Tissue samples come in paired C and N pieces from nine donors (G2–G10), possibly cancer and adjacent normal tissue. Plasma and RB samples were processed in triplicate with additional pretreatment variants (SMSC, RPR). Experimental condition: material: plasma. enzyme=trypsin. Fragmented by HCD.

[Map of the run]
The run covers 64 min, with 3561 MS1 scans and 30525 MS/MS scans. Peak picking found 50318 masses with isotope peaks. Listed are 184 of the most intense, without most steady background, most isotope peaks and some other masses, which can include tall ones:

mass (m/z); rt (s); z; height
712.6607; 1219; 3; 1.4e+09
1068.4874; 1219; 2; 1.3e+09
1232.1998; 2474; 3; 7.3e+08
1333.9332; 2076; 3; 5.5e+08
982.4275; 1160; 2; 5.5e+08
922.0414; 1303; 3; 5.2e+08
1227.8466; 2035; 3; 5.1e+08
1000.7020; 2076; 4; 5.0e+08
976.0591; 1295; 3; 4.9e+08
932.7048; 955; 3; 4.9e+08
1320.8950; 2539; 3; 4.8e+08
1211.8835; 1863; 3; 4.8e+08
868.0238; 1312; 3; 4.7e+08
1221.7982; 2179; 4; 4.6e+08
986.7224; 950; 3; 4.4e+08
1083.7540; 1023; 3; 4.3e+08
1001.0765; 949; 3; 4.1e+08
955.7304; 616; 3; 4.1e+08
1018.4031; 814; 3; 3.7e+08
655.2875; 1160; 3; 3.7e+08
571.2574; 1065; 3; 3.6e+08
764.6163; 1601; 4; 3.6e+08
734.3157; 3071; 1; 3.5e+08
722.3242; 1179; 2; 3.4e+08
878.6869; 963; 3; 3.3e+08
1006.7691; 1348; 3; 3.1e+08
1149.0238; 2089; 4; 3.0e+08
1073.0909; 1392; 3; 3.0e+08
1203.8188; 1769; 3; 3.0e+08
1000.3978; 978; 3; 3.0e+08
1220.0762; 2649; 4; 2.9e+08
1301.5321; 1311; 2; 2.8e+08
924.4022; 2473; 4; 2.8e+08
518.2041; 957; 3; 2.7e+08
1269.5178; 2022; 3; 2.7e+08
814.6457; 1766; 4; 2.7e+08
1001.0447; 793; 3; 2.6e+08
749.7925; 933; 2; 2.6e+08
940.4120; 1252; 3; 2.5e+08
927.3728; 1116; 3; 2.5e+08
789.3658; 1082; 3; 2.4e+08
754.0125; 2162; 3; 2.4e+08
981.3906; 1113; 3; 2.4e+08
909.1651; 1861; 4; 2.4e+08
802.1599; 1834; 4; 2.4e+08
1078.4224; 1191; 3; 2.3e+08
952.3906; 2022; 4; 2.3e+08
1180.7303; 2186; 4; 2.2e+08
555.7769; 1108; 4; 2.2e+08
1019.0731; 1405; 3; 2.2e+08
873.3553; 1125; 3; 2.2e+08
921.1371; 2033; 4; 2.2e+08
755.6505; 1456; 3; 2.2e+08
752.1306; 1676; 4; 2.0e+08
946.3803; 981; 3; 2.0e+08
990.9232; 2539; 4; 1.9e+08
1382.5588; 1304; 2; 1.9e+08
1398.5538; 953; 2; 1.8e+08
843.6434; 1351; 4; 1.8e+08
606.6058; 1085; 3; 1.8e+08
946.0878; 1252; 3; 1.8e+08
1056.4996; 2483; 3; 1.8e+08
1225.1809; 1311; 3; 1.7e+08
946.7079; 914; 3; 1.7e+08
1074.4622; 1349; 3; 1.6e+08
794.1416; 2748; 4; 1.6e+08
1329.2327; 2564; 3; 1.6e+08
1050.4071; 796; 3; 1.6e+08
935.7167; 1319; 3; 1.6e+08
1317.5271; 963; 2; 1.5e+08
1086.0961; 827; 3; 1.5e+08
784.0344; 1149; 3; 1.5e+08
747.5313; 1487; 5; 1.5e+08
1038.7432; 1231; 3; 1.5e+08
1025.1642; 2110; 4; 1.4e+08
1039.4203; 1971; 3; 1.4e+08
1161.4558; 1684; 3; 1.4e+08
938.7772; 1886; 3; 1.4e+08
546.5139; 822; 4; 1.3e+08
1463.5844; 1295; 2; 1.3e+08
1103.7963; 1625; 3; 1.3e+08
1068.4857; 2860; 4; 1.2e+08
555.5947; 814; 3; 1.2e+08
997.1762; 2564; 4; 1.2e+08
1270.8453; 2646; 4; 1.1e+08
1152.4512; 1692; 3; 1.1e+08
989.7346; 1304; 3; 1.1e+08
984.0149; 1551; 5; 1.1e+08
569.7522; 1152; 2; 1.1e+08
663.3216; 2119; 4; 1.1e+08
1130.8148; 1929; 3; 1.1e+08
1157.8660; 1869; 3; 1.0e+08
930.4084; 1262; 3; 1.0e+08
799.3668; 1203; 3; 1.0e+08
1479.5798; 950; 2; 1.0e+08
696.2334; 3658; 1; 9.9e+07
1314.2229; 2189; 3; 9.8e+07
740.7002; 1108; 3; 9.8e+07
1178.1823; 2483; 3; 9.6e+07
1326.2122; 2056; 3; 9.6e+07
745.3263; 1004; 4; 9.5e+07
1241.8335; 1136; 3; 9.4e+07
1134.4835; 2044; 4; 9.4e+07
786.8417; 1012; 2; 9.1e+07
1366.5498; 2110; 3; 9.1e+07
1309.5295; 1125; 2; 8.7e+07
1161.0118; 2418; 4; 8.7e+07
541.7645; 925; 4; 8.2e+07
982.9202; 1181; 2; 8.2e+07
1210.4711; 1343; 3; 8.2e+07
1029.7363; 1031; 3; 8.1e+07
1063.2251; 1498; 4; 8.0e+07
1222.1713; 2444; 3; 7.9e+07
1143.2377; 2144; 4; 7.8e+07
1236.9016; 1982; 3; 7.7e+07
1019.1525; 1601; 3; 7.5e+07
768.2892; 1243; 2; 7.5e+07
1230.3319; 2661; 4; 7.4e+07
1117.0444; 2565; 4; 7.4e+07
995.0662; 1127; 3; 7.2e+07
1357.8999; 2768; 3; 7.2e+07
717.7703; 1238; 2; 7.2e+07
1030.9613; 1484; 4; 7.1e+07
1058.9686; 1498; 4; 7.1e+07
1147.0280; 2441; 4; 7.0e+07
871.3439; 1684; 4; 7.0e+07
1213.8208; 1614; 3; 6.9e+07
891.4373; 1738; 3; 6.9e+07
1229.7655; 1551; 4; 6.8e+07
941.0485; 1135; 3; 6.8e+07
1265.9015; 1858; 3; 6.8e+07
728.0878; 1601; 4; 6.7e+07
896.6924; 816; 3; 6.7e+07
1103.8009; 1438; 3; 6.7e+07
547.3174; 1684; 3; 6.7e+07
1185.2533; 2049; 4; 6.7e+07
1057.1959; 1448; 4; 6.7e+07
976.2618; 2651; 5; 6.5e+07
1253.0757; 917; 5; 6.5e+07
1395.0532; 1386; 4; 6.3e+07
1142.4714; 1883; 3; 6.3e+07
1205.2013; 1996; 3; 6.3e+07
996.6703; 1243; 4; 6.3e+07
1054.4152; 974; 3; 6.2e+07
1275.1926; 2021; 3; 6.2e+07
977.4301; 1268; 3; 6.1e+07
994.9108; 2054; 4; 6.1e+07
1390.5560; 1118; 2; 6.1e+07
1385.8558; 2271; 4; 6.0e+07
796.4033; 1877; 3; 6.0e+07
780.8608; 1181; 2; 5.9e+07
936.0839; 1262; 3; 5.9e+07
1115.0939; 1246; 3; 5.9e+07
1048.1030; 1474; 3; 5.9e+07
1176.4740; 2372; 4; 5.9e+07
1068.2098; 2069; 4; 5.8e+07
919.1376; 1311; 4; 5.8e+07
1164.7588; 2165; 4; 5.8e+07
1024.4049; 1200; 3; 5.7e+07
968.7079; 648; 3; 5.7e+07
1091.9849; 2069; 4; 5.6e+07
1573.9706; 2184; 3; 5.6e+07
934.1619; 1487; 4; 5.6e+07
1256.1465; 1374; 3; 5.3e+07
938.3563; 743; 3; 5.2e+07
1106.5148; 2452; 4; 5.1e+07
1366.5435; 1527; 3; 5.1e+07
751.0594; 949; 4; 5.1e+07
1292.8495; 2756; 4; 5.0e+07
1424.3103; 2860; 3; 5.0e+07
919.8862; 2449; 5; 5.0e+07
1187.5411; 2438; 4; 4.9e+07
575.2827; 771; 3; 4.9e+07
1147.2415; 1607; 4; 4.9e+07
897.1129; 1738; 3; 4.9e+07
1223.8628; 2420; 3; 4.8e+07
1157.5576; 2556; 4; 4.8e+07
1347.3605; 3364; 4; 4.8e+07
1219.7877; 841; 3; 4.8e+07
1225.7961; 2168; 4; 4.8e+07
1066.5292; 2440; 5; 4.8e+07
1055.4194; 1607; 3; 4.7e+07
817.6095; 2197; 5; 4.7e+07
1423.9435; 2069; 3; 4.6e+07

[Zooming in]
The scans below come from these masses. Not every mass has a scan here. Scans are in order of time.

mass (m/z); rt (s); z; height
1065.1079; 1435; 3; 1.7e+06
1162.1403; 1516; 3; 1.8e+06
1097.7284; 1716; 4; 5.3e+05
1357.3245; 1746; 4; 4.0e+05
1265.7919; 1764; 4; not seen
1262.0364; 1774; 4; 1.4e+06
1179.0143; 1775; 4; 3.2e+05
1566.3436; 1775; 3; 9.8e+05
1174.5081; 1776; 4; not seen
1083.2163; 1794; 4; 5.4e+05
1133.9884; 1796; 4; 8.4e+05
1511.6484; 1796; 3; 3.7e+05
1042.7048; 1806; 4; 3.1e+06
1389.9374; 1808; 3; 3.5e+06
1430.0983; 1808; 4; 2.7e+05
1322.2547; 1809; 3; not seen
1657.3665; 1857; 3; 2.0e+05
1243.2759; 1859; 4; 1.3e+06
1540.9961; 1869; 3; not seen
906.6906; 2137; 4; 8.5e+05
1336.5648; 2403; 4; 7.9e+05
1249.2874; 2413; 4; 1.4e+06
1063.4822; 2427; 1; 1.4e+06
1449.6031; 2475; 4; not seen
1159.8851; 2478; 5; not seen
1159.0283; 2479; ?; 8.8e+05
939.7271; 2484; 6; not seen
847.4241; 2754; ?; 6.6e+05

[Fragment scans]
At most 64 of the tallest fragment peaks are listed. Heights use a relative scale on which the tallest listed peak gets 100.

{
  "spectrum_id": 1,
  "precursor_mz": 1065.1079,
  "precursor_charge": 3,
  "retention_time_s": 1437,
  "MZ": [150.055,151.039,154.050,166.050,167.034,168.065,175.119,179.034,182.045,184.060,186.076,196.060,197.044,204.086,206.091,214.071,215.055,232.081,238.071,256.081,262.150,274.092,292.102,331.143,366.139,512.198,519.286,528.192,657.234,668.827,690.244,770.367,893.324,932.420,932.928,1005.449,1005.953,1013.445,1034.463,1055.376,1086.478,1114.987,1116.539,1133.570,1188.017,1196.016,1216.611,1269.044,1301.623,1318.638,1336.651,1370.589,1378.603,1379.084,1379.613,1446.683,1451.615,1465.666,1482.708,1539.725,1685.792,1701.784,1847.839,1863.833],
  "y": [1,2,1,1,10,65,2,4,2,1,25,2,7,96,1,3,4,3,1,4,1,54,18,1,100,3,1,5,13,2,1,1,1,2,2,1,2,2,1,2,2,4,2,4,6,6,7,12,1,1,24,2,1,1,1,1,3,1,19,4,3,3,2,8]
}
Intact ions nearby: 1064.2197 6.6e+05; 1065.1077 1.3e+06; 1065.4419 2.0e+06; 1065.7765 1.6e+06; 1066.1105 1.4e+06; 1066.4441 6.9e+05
Candidate: GLC[+57.0215]VN[+2059.7349]ASAVSR
Probability correct: 90%
Fragment matches:
175.12: y1
262.15: y2
519.29: y5
331.14: b3
168.07: HexNAc-2H2O oxonium
186.08: HexNAc-H2O oxonium
204.09: HexNAc oxonium
274.09: NeuAc-H2O oxonium
292.10: NeuAc oxonium
366.14: HexHexNAc oxonium
512.20: HexHexNAcFuc oxonium
528.19: Hex2HexNAc oxonium
657.23: HexHexNAcNeuAc oxonium
668.83: Y1++
770.37: Y2++
932.42: Y4++
1013.45: Y5++
1133.57: Y0
1336.65: Y1
1482.71: Y1+Fuc
1539.73: Y2
1685.79: Y2+Fuc
1701.78: Y3
1863.83: Y4
932.93: Y4++ isotope

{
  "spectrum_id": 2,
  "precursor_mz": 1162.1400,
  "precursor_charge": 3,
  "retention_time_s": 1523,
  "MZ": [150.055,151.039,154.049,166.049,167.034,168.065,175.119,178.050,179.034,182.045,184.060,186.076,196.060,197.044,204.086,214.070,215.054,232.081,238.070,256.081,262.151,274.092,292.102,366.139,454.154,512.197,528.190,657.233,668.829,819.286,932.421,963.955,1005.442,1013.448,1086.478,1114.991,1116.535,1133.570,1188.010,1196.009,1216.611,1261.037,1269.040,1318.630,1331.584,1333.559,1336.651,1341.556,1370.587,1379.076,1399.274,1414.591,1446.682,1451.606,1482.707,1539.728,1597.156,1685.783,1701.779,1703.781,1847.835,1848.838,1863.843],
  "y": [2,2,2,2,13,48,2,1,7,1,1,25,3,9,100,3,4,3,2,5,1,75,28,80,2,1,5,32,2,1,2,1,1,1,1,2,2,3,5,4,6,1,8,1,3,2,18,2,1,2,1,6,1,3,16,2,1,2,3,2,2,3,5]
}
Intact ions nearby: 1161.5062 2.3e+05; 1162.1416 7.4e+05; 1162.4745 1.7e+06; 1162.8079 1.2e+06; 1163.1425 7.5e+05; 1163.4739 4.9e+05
Candidate: GLC[+57.0215]VN[+2350.8304]ASAVSR
Probability correct: 90%
Fragment matches:
175.12: y1
262.15: y2
168.07: HexNAc-2H2O oxonium
186.08: HexNAc-H2O oxonium
204.09: HexNAc oxonium
274.09: NeuAc-H2O oxonium
292.10: NeuAc oxonium
366.14: HexHexNAc oxonium
512.20: HexHexNAcFuc oxonium
528.19: Hex2HexNAc oxonium
657.23: HexHexNAcNeuAc oxonium
668.83: Y1++
932.42: Y4++
1013.45: Y5++
1133.57: Y0
1336.65: Y1
1482.71: Y1+Fuc
1539.73: Y2
1685.78: Y2+Fuc
1701.78: Y3
1863.84: Y4

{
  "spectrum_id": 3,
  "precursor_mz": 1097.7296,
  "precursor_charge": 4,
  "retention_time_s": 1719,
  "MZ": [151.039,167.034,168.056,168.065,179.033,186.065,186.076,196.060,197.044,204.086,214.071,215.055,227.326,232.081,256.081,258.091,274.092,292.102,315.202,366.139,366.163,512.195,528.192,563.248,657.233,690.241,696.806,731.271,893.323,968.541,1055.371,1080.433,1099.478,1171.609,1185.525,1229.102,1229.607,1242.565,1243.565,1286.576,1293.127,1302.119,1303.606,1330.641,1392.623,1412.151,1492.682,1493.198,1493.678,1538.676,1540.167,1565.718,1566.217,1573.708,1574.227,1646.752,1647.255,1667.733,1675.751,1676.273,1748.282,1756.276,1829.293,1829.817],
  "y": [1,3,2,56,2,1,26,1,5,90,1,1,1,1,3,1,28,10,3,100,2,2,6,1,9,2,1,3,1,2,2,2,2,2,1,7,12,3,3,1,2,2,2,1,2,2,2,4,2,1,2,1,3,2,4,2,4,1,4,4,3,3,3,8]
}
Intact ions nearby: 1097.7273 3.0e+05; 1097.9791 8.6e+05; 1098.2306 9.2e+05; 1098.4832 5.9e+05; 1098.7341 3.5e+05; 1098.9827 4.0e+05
Candidate: no reliable match

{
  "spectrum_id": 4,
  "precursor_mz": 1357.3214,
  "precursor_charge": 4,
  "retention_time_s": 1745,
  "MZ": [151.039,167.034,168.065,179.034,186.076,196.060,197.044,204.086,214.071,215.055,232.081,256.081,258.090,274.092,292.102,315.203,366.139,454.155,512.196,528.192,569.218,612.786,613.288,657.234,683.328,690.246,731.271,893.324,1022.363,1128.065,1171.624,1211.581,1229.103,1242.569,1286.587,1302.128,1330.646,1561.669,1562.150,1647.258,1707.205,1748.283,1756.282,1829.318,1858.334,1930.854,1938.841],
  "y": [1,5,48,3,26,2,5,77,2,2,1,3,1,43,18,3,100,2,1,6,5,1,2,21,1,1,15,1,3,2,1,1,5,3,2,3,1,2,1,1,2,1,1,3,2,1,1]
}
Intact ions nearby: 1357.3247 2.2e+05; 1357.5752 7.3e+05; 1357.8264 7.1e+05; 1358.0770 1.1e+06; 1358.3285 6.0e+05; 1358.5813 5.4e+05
Candidate: unassigned

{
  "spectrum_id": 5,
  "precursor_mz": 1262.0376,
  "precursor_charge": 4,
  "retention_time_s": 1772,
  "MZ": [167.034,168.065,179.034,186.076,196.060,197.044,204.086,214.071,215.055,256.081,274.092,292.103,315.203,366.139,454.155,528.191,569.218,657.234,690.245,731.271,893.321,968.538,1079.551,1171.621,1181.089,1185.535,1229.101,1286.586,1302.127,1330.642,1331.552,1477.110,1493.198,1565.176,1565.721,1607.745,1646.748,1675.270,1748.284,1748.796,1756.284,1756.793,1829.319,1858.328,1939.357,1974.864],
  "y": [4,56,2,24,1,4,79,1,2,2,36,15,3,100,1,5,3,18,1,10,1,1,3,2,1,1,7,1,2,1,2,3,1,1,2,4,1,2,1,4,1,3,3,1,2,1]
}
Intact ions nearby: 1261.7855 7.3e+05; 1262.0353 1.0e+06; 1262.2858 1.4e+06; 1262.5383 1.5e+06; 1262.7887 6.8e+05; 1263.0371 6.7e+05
Candidate: none found

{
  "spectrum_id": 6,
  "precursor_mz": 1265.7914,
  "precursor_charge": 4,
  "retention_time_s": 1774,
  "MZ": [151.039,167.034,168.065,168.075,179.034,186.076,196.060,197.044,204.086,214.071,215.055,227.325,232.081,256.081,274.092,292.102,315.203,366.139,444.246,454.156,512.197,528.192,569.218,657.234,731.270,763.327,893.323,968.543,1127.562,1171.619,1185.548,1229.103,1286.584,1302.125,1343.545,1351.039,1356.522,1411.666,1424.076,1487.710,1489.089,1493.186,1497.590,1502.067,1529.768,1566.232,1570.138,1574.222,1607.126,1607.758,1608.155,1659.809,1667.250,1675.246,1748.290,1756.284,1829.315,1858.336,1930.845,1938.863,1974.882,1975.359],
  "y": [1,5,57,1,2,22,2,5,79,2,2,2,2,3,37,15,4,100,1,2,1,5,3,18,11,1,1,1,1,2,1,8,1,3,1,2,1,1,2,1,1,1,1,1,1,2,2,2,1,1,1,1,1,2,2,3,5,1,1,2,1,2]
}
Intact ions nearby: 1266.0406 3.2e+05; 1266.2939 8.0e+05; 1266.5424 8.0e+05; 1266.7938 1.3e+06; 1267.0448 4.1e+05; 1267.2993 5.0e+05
Candidate: no reliable match

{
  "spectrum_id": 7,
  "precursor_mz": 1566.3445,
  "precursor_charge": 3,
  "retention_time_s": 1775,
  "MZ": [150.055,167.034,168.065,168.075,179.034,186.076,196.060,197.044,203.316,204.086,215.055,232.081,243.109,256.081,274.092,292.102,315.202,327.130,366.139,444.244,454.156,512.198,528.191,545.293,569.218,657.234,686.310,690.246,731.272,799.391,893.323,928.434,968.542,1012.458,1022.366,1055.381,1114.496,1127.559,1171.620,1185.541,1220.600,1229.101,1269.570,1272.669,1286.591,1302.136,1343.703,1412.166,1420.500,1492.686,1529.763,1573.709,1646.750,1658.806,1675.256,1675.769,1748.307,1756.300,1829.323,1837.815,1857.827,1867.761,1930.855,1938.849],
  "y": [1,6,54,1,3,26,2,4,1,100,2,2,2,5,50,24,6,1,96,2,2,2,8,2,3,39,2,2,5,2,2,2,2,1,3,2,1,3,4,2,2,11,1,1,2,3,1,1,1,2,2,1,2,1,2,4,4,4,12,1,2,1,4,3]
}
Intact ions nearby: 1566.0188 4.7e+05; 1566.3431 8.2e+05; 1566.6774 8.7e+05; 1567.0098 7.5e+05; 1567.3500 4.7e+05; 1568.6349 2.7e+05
Candidate: ADGTVNQIEGEATPVNLTEPAK plus an N-glycan near 2442 Da; its composition is open, taking the precursor as the M+1 isotope peak
Probability correct: 90%
Fragment matches:
315.20: y3
444.24: y4
545.29: y5
968.54: y9
686.31: b7
799.39: b8
928.43: b9
1114.50: b11
1185.54: b12
1286.59: b13
327.13: b4-H2O
1269.57: b13-NH3
168.07: HexNAc-2H2O oxonium
186.08: HexNAc-H2O oxonium
204.09: HexNAc oxonium
366.14: HexHexNAc oxonium
512.20: HexHexNAcFuc oxonium
528.19: Hex2HexNAc oxonium
1127.56: Y0++
1229.10: Y1++
1302.14: Y1+Fuc++
1492.69: Y4++
1573.71: Y5++
243.11: int NQ

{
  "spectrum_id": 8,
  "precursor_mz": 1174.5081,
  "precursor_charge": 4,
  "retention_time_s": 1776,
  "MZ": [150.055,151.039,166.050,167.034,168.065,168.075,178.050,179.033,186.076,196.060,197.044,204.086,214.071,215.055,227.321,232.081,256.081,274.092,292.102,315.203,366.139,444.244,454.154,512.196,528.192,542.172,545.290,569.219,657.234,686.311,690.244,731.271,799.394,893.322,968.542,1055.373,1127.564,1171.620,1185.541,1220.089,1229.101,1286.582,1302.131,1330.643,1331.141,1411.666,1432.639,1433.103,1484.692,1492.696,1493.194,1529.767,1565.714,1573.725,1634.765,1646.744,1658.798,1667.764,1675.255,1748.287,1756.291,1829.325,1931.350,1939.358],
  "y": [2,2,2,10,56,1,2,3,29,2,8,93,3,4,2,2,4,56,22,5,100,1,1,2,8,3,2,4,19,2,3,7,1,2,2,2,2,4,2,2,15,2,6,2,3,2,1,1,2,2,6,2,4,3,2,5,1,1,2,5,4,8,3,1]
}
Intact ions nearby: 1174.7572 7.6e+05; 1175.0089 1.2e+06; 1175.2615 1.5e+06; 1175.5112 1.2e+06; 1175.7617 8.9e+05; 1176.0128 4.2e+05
Candidate: ADGTVNQIEGEATPVNLTEPAK with an N-glycan of about 2441 Da, composition not settled
Probability correct: 90%
Fragment matches:
315.20: y3
444.24: y4
545.29: y5
968.54: y9
686.31: b7
799.39: b8
1185.54: b12
1286.58: b13
168.07: HexNAc-2H2O oxonium
186.08: HexNAc-H2O oxonium
204.09: HexNAc oxonium
274.09: NeuAc-H2O oxonium
292.10: NeuAc oxonium
366.14: HexHexNAc oxonium
528.19: Hex2HexNAc oxonium
657.23: HexHexNAcNeuAc oxonium
1127.56: Y0++
1229.10: Y1++
1330.64: Y2++
1411.67: Y3++
1492.70: Y4++
1573.73: Y5++
1331.14: Y2++ isotope
1493.19: Y4++ isotope

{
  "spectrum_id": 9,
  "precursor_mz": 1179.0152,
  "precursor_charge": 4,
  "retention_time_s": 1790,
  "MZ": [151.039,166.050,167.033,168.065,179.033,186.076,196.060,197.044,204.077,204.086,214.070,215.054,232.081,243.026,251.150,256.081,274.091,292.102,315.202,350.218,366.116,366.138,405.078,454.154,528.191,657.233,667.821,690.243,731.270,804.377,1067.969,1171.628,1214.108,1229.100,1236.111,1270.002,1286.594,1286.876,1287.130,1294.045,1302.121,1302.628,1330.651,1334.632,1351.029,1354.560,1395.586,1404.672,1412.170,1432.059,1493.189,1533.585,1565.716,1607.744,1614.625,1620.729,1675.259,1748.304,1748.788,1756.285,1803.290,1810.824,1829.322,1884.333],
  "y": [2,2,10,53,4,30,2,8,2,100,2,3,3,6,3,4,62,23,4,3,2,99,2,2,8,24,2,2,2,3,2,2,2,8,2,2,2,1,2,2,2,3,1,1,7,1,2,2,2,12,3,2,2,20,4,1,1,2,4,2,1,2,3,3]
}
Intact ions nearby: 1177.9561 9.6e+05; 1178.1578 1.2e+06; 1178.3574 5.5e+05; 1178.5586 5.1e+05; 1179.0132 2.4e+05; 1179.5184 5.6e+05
Candidate: unidentified

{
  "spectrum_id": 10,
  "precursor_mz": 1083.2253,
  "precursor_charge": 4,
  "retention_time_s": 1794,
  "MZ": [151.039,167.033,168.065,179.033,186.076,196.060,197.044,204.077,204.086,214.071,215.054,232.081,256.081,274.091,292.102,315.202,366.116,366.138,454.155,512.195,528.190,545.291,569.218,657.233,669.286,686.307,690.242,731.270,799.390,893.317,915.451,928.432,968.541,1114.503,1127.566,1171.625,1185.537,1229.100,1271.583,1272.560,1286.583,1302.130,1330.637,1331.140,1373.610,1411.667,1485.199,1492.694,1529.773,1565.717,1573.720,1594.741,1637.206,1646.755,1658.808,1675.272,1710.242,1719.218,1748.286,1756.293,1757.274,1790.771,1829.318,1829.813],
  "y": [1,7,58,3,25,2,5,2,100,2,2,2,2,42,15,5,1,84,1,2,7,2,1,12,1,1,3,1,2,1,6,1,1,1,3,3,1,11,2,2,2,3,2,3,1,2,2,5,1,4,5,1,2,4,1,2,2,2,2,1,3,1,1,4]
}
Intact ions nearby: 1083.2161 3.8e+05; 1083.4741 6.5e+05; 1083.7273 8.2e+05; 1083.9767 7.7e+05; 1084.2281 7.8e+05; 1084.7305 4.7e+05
Candidate: ADGTVNQIEGEATPVNLTEPAK, glycosylated (about 2076 Da of glycan, composition uncertain)
Probability correct: 90%
Fragment matches:
315.20: y3
545.29: y5
968.54: y9
686.31: b7
799.39: b8
928.43: b9
1114.50: b11
1185.54: b12
1286.58: b13
669.29: b7-NH3
168.07: HexNAc-2H2O oxonium
186.08: HexNAc-H2O oxonium
204.09: HexNAc oxonium
274.09: NeuAc-H2O oxonium
292.10: NeuAc oxonium
366.14: HexHexNAc oxonium
528.19: Hex2HexNAc oxonium
657.23: HexHexNAcNeuAc oxonium
1127.57: Y0++
1229.10: Y1++
1330.64: Y2++
1411.67: Y3++
1492.69: Y4++
1573.72: Y5++
1331.14: Y2++ isotope

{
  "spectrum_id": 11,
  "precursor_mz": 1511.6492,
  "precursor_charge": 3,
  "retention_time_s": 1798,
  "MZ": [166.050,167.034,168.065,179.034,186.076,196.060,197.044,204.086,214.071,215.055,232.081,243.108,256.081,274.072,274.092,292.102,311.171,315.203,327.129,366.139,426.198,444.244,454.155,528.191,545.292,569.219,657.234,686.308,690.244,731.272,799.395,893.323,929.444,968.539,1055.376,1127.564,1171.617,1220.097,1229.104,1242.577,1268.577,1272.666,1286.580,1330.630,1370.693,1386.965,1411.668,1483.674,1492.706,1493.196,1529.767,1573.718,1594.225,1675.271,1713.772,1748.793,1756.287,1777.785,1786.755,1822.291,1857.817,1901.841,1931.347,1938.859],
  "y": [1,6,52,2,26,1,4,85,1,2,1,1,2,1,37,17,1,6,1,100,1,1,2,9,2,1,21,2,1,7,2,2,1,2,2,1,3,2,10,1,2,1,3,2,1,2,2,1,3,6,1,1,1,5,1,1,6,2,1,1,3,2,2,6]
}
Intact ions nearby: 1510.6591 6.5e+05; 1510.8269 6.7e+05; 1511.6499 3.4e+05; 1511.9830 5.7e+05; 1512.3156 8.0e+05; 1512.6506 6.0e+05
Candidate: ADGTVNQIEGEATPVN[+2278.8092]LTEPAK
Probability correct: 90%
Fragment matches:
315.20: y3
444.24: y4
545.29: y5
968.54: y9
686.31: b7
799.40: b8
1286.58: b13
327.13: b4-H2O
426.20: b5-H2O
1268.58: b13-H2O
168.07: HexNAc-2H2O oxonium
186.08: HexNAc-H2O oxonium
204.09: HexNAc oxonium
274.09: NeuAc-H2O oxonium
292.10: NeuAc oxonium
366.14: HexHexNAc oxonium
528.19: Hex2HexNAc oxonium
657.23: HexHexNAcNeuAc oxonium
1127.56: Y0++
1229.10: Y1++
1330.63: Y2++
1411.67: Y3++
1492.71: Y4++
1573.72: Y5++
243.11: int NQ
311.17: int PVN
1493.20: Y4++ isotope

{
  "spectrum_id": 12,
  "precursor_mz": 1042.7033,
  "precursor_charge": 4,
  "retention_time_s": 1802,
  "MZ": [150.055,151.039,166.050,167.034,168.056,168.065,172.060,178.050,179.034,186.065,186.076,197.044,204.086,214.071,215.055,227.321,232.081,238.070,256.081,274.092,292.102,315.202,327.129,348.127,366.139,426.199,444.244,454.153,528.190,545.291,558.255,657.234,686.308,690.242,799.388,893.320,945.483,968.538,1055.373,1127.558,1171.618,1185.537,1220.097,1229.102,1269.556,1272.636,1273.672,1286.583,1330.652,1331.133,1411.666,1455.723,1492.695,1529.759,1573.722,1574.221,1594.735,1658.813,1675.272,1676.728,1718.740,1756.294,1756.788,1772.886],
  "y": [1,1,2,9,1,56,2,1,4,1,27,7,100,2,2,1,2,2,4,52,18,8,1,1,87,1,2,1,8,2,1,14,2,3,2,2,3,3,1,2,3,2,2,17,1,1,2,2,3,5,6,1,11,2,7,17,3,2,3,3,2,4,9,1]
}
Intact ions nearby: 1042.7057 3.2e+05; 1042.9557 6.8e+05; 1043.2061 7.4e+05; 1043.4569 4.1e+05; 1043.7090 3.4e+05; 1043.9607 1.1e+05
Candidate: ADGTVNQIEGEATPVN[+1913.6770]LTEPAK
Probability correct: 90%
Fragment matches:
315.20: y3
444.24: y4
545.29: y5
968.54: y9
1455.72: y14
558.26: b6
686.31: b7
799.39: b8
1185.54: b12
1286.58: b13
327.13: b4-H2O
426.20: b5-H2O
1269.56: b13-NH3
168.07: HexNAc-2H2O oxonium
186.08: HexNAc-H2O oxonium
204.09: HexNAc oxonium
274.09: NeuAc-H2O oxonium
292.10: NeuAc oxonium
366.14: HexHexNAc oxonium
528.19: Hex2HexNAc oxonium
657.23: HexHexNAcNeuAc oxonium
1127.56: Y0++
1229.10: Y1++
1411.67: Y3++
1492.70: Y4++
1573.72: Y5++
1574.22: Y5++ isotope

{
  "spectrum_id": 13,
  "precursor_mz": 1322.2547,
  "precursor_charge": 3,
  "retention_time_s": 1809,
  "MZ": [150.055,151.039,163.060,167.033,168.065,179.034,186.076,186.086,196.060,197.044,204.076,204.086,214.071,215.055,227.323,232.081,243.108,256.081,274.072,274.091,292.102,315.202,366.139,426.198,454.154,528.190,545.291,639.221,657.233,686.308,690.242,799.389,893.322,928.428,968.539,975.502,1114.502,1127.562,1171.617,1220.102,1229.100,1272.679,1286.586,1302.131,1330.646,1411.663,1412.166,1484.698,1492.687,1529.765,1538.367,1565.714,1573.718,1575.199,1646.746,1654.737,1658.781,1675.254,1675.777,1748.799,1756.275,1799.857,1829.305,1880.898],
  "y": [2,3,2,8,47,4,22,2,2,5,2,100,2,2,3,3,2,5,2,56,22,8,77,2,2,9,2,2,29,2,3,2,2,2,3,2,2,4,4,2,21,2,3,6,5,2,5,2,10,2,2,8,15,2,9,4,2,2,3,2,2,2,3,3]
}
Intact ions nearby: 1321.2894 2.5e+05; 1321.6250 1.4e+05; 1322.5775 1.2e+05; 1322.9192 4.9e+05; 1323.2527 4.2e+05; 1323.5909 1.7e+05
Candidate: ADGTVNQIEGEATPVNLTEPAK plus an N-glycan near 1711 Da; its composition is open
Probability correct: 90%
Fragment matches:
315.20: y3
545.29: y5
968.54: y9
686.31: b7
799.39: b8
928.43: b9
1114.50: b11
1286.59: b13
426.20: b5-H2O
168.07: HexNAc-2H2O oxonium
186.08: HexNAc-H2O oxonium
204.09: HexNAc oxonium
274.09: NeuAc-H2O oxonium
292.10: NeuAc oxonium
366.14: HexHexNAc oxonium
528.19: Hex2HexNAc oxonium
657.23: HexHexNAcNeuAc oxonium
1127.56: Y0++
1229.10: Y1++
1330.65: Y2++
1411.66: Y3++
1492.69: Y4++
1573.72: Y5++
243.11: int NQ
1412.17: Y3++ isotope

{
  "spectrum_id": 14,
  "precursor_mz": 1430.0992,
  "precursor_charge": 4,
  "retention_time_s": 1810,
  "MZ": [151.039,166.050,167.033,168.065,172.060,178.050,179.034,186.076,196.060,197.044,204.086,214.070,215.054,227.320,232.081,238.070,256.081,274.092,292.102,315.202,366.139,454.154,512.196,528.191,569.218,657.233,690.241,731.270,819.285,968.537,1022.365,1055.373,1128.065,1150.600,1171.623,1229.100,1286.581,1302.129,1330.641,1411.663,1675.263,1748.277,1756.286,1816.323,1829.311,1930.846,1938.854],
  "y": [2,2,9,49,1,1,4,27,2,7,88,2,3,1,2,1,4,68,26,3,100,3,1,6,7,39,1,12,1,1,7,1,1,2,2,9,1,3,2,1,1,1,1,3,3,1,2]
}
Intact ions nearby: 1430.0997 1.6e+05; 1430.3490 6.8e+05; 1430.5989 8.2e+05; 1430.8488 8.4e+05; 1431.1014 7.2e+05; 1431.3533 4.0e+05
Candidate: no confident match

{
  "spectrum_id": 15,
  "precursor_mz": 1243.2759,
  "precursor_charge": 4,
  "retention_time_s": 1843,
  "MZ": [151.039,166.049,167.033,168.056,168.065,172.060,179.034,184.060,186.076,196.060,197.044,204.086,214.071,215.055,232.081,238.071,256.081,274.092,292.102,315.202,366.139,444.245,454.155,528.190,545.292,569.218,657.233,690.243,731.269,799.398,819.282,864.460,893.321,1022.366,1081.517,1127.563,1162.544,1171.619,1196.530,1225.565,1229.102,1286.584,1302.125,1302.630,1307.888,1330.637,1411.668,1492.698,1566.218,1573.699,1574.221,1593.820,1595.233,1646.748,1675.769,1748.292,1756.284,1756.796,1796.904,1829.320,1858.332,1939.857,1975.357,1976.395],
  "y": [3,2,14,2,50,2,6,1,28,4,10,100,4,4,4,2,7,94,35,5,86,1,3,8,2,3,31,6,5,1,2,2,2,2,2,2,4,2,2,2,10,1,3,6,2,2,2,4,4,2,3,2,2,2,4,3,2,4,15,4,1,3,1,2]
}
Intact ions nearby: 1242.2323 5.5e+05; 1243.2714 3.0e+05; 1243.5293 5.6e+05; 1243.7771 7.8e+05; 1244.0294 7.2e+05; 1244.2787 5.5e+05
Candidate: ADGTVNQIEGEATPVN[+2715.9626]LTEPAK
Probability correct: 90%
Fragment matches:
315.20: y3
444.25: y4
545.29: y5
799.40: b8
1286.58: b13
168.07: HexNAc-2H2O oxonium
186.08: HexNAc-H2O oxonium
204.09: HexNAc oxonium
274.09: NeuAc-H2O oxonium
292.10: NeuAc oxonium
366.14: HexHexNAc oxonium
528.19: Hex2HexNAc oxonium
657.23: HexHexNAcNeuAc oxonium
1127.56: Y0++
1229.10: Y1++
1302.13: Y1+Fuc++
1330.64: Y2++
1411.67: Y3++
1492.70: Y4++
1302.63: Y1+Fuc++ isotope

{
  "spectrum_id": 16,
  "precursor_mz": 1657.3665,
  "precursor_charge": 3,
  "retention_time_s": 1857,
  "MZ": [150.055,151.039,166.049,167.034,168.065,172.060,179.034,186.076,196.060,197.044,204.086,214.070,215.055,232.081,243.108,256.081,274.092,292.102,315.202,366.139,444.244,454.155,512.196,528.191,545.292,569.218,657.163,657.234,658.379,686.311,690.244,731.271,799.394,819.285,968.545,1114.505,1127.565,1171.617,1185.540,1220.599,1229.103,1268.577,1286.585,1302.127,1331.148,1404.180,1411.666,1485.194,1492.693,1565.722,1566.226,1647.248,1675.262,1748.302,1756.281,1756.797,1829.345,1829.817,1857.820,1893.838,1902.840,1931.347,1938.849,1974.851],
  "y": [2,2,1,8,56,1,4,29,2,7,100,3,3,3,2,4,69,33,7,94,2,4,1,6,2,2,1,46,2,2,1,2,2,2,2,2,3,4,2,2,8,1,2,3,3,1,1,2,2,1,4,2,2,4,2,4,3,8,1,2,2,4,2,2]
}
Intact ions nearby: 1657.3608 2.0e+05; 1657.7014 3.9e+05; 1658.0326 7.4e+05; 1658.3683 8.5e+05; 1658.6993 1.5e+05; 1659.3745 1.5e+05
Candidate: ADGTVNQIEGEATPVN[+2715.9626]LTEPAK
Probability correct: 90%
Fragment matches:
315.20: y3
444.24: y4
545.29: y5
658.38: y6
968.55: y9
686.31: b7
799.39: b8
1114.51: b11
1185.54: b12
1286.59: b13
1268.58: b13-H2O
168.07: HexNAc-2H2O oxonium
186.08: HexNAc-H2O oxonium
204.09: HexNAc oxonium
274.09: NeuAc-H2O oxonium
292.10: NeuAc oxonium
366.14: HexHexNAc oxonium
512.20: HexHexNAcFuc oxonium
528.19: Hex2HexNAc oxonium
657.23: HexHexNAcNeuAc oxonium
1127.57: Y0++
1229.10: Y1++
1302.13: Y1+Fuc++
1411.67: Y3++
1492.69: Y4++
243.11: int NQ

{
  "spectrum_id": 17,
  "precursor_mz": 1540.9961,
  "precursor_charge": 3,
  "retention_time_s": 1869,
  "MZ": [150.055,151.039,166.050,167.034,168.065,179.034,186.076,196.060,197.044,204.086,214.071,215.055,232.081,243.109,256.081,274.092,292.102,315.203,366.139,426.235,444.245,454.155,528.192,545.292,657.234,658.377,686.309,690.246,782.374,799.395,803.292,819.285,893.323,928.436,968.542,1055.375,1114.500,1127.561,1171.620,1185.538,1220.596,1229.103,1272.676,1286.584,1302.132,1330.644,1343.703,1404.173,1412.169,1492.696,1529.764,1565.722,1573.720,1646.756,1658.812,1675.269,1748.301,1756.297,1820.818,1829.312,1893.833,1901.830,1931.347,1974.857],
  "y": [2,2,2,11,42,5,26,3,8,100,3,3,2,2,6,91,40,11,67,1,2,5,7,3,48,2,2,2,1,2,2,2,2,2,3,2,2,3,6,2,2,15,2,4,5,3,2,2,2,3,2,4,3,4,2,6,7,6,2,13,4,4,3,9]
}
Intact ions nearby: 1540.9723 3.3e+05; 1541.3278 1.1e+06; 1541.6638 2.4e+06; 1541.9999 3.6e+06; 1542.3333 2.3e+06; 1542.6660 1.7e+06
Candidate: ADGTVNQIEGEATPVNLTEPAK carrying about 2367 Da of N-glycan of unsettled composition
Probability correct: 90%
Fragment matches:
315.20: y3
444.25: y4
545.29: y5
658.38: y6
968.54: y9
686.31: b7
799.40: b8
928.44: b9
1114.50: b11
1185.54: b12
1286.58: b13
426.24: y4-H2O
782.37: b8-NH3
168.07: HexNAc-2H2O oxonium
186.08: HexNAc-H2O oxonium
204.09: HexNAc oxonium
274.09: NeuAc-H2O oxonium
292.10: NeuAc oxonium
366.14: HexHexNAc oxonium
528.19: Hex2HexNAc oxonium
657.23: HexHexNAcNeuAc oxonium
1127.56: Y0++
1229.10: Y1++
1330.64: Y2++
1492.70: Y4++
1573.72: Y5++
243.11: int NQ

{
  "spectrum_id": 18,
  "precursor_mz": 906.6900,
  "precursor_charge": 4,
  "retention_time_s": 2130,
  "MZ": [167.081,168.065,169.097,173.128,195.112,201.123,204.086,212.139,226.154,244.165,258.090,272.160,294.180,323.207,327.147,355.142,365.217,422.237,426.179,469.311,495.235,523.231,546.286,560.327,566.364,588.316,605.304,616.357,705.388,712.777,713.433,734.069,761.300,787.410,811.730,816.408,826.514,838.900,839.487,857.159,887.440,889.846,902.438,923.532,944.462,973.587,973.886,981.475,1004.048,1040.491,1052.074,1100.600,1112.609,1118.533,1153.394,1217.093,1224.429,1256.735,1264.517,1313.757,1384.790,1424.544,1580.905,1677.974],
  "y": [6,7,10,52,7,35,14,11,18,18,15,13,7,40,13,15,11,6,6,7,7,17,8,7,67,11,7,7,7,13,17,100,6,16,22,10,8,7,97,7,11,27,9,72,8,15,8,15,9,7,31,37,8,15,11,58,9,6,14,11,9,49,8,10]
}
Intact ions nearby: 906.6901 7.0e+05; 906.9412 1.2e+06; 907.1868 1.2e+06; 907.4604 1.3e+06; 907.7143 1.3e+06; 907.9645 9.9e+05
Candidate: RVESKY[+79.9663]GPPC[+57.0215]PSC[+57.0215]PAPEFLGGPSVFLFPPKPK via the M+1 peak
Probability correct: 60%
Alternatives: RVES[+79.9663]KYGPPC[+57.0215]PSC[+57.0215]PAPEFLGGPSVFLFPPKPK via the M+1 peak [20%]; RVESKYGPPC[+57.0215]PS[+79.9663]C[+57.0215]PAPEFLGGPSVFLFPPKPK via the M+1 peak [10%]
Fragment matches (top candidate):
244.17: y2
469.31: y4
566.36: y5
713.43: y6
826.51: y7
973.59: y8
1256.74: y11
1313.76: y12
226.15: y2-H2O
1004.05: y19-H2O++

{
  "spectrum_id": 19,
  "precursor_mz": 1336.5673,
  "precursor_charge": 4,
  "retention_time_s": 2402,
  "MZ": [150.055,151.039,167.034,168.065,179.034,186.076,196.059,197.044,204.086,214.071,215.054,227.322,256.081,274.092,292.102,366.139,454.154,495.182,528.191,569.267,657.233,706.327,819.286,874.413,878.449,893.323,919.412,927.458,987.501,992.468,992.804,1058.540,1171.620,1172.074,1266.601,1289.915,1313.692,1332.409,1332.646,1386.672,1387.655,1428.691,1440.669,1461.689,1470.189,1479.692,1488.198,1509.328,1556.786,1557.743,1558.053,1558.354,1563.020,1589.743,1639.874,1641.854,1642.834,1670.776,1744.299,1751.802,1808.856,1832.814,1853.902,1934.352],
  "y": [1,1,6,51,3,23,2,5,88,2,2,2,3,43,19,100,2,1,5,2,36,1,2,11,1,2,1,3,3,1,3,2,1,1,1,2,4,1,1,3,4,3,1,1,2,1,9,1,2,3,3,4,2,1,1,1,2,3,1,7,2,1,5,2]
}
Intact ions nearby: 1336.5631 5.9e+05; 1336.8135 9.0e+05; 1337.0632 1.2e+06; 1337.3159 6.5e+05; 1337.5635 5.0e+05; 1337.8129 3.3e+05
Candidate: N[+2569.9046]ISDGFDGIPDNVDAALALPAHSYSGR via the M+1 peak
Probability correct: 90%
Fragment matches:
569.27: y5
706.33: y6
874.41: y8
987.50: y9
1058.54: y10
1171.62: y11
1313.69: y13
1641.85: y16
1853.90: y18
927.46: y18++
1172.07: y23++
919.41: b9
168.07: HexNAc-2H2O oxonium
186.08: HexNAc-H2O oxonium
204.09: HexNAc oxonium
274.09: NeuAc-H2O oxonium
292.10: NeuAc oxonium
366.14: HexHexNAc oxonium
528.19: Hex2HexNAc oxonium
657.23: HexHexNAcNeuAc oxonium
992.47: Y1+++
1386.67: Y0++
1488.20: Y1++
1589.74: Y2++
1670.78: Y3++
1751.80: Y4++
1832.81: Y5++
992.80: Y1+++ isotope

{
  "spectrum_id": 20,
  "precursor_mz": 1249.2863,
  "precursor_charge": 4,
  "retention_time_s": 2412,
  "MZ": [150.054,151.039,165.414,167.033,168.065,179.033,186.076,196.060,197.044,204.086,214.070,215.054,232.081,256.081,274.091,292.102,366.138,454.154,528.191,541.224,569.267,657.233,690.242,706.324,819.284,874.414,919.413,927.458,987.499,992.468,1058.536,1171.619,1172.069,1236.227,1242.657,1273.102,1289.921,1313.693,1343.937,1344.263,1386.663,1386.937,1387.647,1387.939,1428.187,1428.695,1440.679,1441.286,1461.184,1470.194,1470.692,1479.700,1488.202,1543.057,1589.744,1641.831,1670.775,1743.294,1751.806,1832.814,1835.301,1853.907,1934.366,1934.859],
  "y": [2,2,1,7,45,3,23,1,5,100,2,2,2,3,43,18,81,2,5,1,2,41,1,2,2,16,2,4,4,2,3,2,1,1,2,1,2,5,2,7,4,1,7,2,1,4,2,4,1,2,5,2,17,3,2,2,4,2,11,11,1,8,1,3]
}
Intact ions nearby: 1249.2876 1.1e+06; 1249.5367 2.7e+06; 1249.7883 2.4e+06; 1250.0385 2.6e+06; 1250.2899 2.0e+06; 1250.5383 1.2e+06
Candidate: NISDGFDGIPDNVDAALALPAHSYSGR with an N-glycan of about 2222 Da, composition not settled
Probability correct: 90%
Fragment matches:
569.27: y5
706.32: y6
874.41: y8
987.50: y9
1058.54: y10
1171.62: y11
1242.66: y12
1313.69: y13
1641.83: y16
1853.91: y18
927.46: y18++
1172.07: y23++
1273.10: y25++
919.41: b9
168.07: HexNAc-2H2O oxonium
186.08: HexNAc-H2O oxonium
204.09: HexNAc oxonium
274.09: NeuAc-H2O oxonium
292.10: NeuAc oxonium
366.14: HexHexNAc oxonium
528.19: Hex2HexNAc oxonium
657.23: HexHexNAcNeuAc oxonium
992.47: Y1+++
1386.66: Y0++
1488.20: Y1++
1589.74: Y2++
1670.78: Y3++
1751.81: Y4++
1832.81: Y5++
541.22: int PDNVD

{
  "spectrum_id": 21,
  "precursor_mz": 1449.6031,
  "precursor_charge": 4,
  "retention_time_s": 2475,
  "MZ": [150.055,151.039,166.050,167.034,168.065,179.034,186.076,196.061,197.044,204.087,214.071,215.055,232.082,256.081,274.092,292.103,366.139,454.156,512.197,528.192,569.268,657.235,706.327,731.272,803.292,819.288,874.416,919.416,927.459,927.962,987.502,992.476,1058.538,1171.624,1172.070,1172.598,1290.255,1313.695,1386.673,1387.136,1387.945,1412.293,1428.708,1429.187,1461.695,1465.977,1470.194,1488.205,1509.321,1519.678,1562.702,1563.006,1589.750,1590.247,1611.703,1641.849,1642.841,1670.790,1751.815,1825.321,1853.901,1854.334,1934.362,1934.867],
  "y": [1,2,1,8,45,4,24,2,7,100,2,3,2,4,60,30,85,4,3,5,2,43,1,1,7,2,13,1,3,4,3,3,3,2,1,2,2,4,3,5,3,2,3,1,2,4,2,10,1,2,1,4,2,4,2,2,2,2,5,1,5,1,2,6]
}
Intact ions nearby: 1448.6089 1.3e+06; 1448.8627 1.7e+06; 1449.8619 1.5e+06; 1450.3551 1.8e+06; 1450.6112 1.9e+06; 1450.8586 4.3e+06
Candidate: NISDGFDGIPDNVDAALALPAHSYSGR carrying about 3023 Da of N-glycan of unsettled composition
Probability correct: 90%
Fragment matches:
569.27: y5
706.33: y6
874.42: y8
987.50: y9
1058.54: y10
1171.62: y11
1313.70: y13
1853.90: y18
927.46: y18++
1172.07: y23++
919.42: b9
168.07: HexNAc-2H2O oxonium
186.08: HexNAc-H2O oxonium
204.09: HexNAc oxonium
274.09: NeuAc-H2O oxonium
292.10: NeuAc oxonium
366.14: HexHexNAc oxonium
528.19: Hex2HexNAc oxonium
657.24: HexHexNAcNeuAc oxonium
992.48: Y1+++
1386.67: Y0++
1488.21: Y1++
1589.75: Y2++
927.96: y18++ isotope
1590.25: Y2++ isotope

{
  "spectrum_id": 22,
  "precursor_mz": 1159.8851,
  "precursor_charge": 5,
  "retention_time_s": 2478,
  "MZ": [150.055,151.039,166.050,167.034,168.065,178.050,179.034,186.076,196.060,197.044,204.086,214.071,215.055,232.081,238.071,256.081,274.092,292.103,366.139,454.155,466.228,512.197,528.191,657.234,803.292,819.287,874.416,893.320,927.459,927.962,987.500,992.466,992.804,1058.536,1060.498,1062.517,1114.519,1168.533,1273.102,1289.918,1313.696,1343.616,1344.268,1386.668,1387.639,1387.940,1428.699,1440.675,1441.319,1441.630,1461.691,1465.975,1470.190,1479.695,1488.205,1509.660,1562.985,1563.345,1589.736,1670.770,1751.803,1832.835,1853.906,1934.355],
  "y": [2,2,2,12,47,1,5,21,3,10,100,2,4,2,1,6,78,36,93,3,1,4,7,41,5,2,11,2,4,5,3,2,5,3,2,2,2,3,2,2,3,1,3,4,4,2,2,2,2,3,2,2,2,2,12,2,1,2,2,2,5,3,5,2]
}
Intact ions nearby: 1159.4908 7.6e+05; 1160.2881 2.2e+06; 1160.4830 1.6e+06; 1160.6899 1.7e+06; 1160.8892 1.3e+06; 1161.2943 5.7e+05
Candidate: NISDGFDGIPDNVDAALALPAHSYSGR plus an N-glycan near 3023 Da; its composition is open
Probability correct: 90%
Fragment matches:
874.42: y8
987.50: y9
1058.54: y10
1313.70: y13
1853.91: y18
927.46: y18++
1273.10: y25++
1441.63: b14-H2O
168.07: HexNAc-2H2O oxonium
186.08: HexNAc-H2O oxonium
204.09: HexNAc oxonium
274.09: NeuAc-H2O oxonium
292.10: NeuAc oxonium
366.14: HexHexNAc oxonium
528.19: Hex2HexNAc oxonium
657.23: HexHexNAcNeuAc oxonium
992.47: Y1+++
1386.67: Y0++
1488.21: Y1++
1589.74: Y2++
1670.77: Y3++
1751.80: Y4++
1832.84: Y5++
927.96: y18++ isotope
992.80: Y1+++ isotope

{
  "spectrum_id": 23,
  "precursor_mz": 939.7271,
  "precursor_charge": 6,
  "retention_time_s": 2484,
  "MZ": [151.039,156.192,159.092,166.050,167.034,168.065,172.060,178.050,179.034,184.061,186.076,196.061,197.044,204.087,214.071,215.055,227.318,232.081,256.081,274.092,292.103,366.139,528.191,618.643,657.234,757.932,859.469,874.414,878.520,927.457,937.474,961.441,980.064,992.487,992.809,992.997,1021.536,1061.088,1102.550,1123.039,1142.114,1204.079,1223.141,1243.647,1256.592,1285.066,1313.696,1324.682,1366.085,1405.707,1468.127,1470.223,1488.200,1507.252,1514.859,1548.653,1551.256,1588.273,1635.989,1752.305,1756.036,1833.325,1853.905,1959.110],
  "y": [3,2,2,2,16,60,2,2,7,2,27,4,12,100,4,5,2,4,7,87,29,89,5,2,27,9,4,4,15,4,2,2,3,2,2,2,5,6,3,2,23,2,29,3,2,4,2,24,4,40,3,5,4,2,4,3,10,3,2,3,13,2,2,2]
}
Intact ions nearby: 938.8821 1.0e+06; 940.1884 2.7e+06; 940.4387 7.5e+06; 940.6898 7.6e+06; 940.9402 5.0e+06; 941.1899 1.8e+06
Candidate: not identified

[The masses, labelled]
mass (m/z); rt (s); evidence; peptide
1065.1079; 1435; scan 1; GLC[+57.0215]VN[+2059.7349]ASAVSR
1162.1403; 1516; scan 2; GLC[+57.0215]VN[+2350.8304]ASAVSR
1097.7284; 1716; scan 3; unknown
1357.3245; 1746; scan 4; unknown
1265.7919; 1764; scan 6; unknown
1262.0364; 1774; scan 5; unknown
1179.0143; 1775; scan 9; unknown
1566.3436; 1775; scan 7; ADGTVNQIEGEATPVNLTEPAK plus an N-glycan near 2442 Da; its composition is open, taking the precursor as the M+1 isotope peak
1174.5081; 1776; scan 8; ADGTVNQIEGEATPVNLTEPAK plus an N-glycan near 2441 Da; its composition is open
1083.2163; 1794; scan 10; ADGTVNQIEGEATPVNLTEPAK with an N-glycan of about 2076 Da, composition not settled
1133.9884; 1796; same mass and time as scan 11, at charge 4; ADGTVNQIEGEATPVN[+2278.8092]LTEPAK
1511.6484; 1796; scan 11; ADGTVNQIEGEATPVN[+2278.8092]LTEPAK
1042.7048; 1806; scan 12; ADGTVNQIEGEATPVN[+1913.6770]LTEPAK
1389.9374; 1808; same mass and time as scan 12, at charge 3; ADGTVNQIEGEATPVN[+1913.6770]LTEPAK
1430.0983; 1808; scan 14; unknown
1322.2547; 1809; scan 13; ADGTVNQIEGEATPVNLTEPAK carrying about 1711 Da of N-glycan of unsettled composition
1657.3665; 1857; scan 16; ADGTVNQIEGEATPVN[+2715.9626]LTEPAK
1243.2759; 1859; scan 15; ADGTVNQIEGEATPVN[+2715.9626]LTEPAK
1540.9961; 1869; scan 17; ADGTVNQIEGEATPVNLTEPAK, glycosylated (about 2367 Da of glycan, composition uncertain)
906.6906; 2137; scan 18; RVESKY[+79.9663]GPPC[+57.0215]PSC[+57.0215]PAPEFLGGPSVFLFPPKPK via the M+1 peak (site uncertain)
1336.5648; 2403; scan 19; N[+2569.9046]ISDGFDGIPDNVDAALALPAHSYSGR via the M+1 peak
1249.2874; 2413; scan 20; NISDGFDGIPDNVDAALALPAHSYSGR carrying about 2222 Da of N-glycan of unsettled composition
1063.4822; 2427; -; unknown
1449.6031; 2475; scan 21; NISDGFDGIPDNVDAALALPAHSYSGR carrying about 3023 Da of N-glycan of unsettled composition
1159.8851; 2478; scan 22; NISDGFDGIPDNVDAALALPAHSYSGR plus an N-glycan near 3023 Da; its composition is open
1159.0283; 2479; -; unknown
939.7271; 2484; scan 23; unknown
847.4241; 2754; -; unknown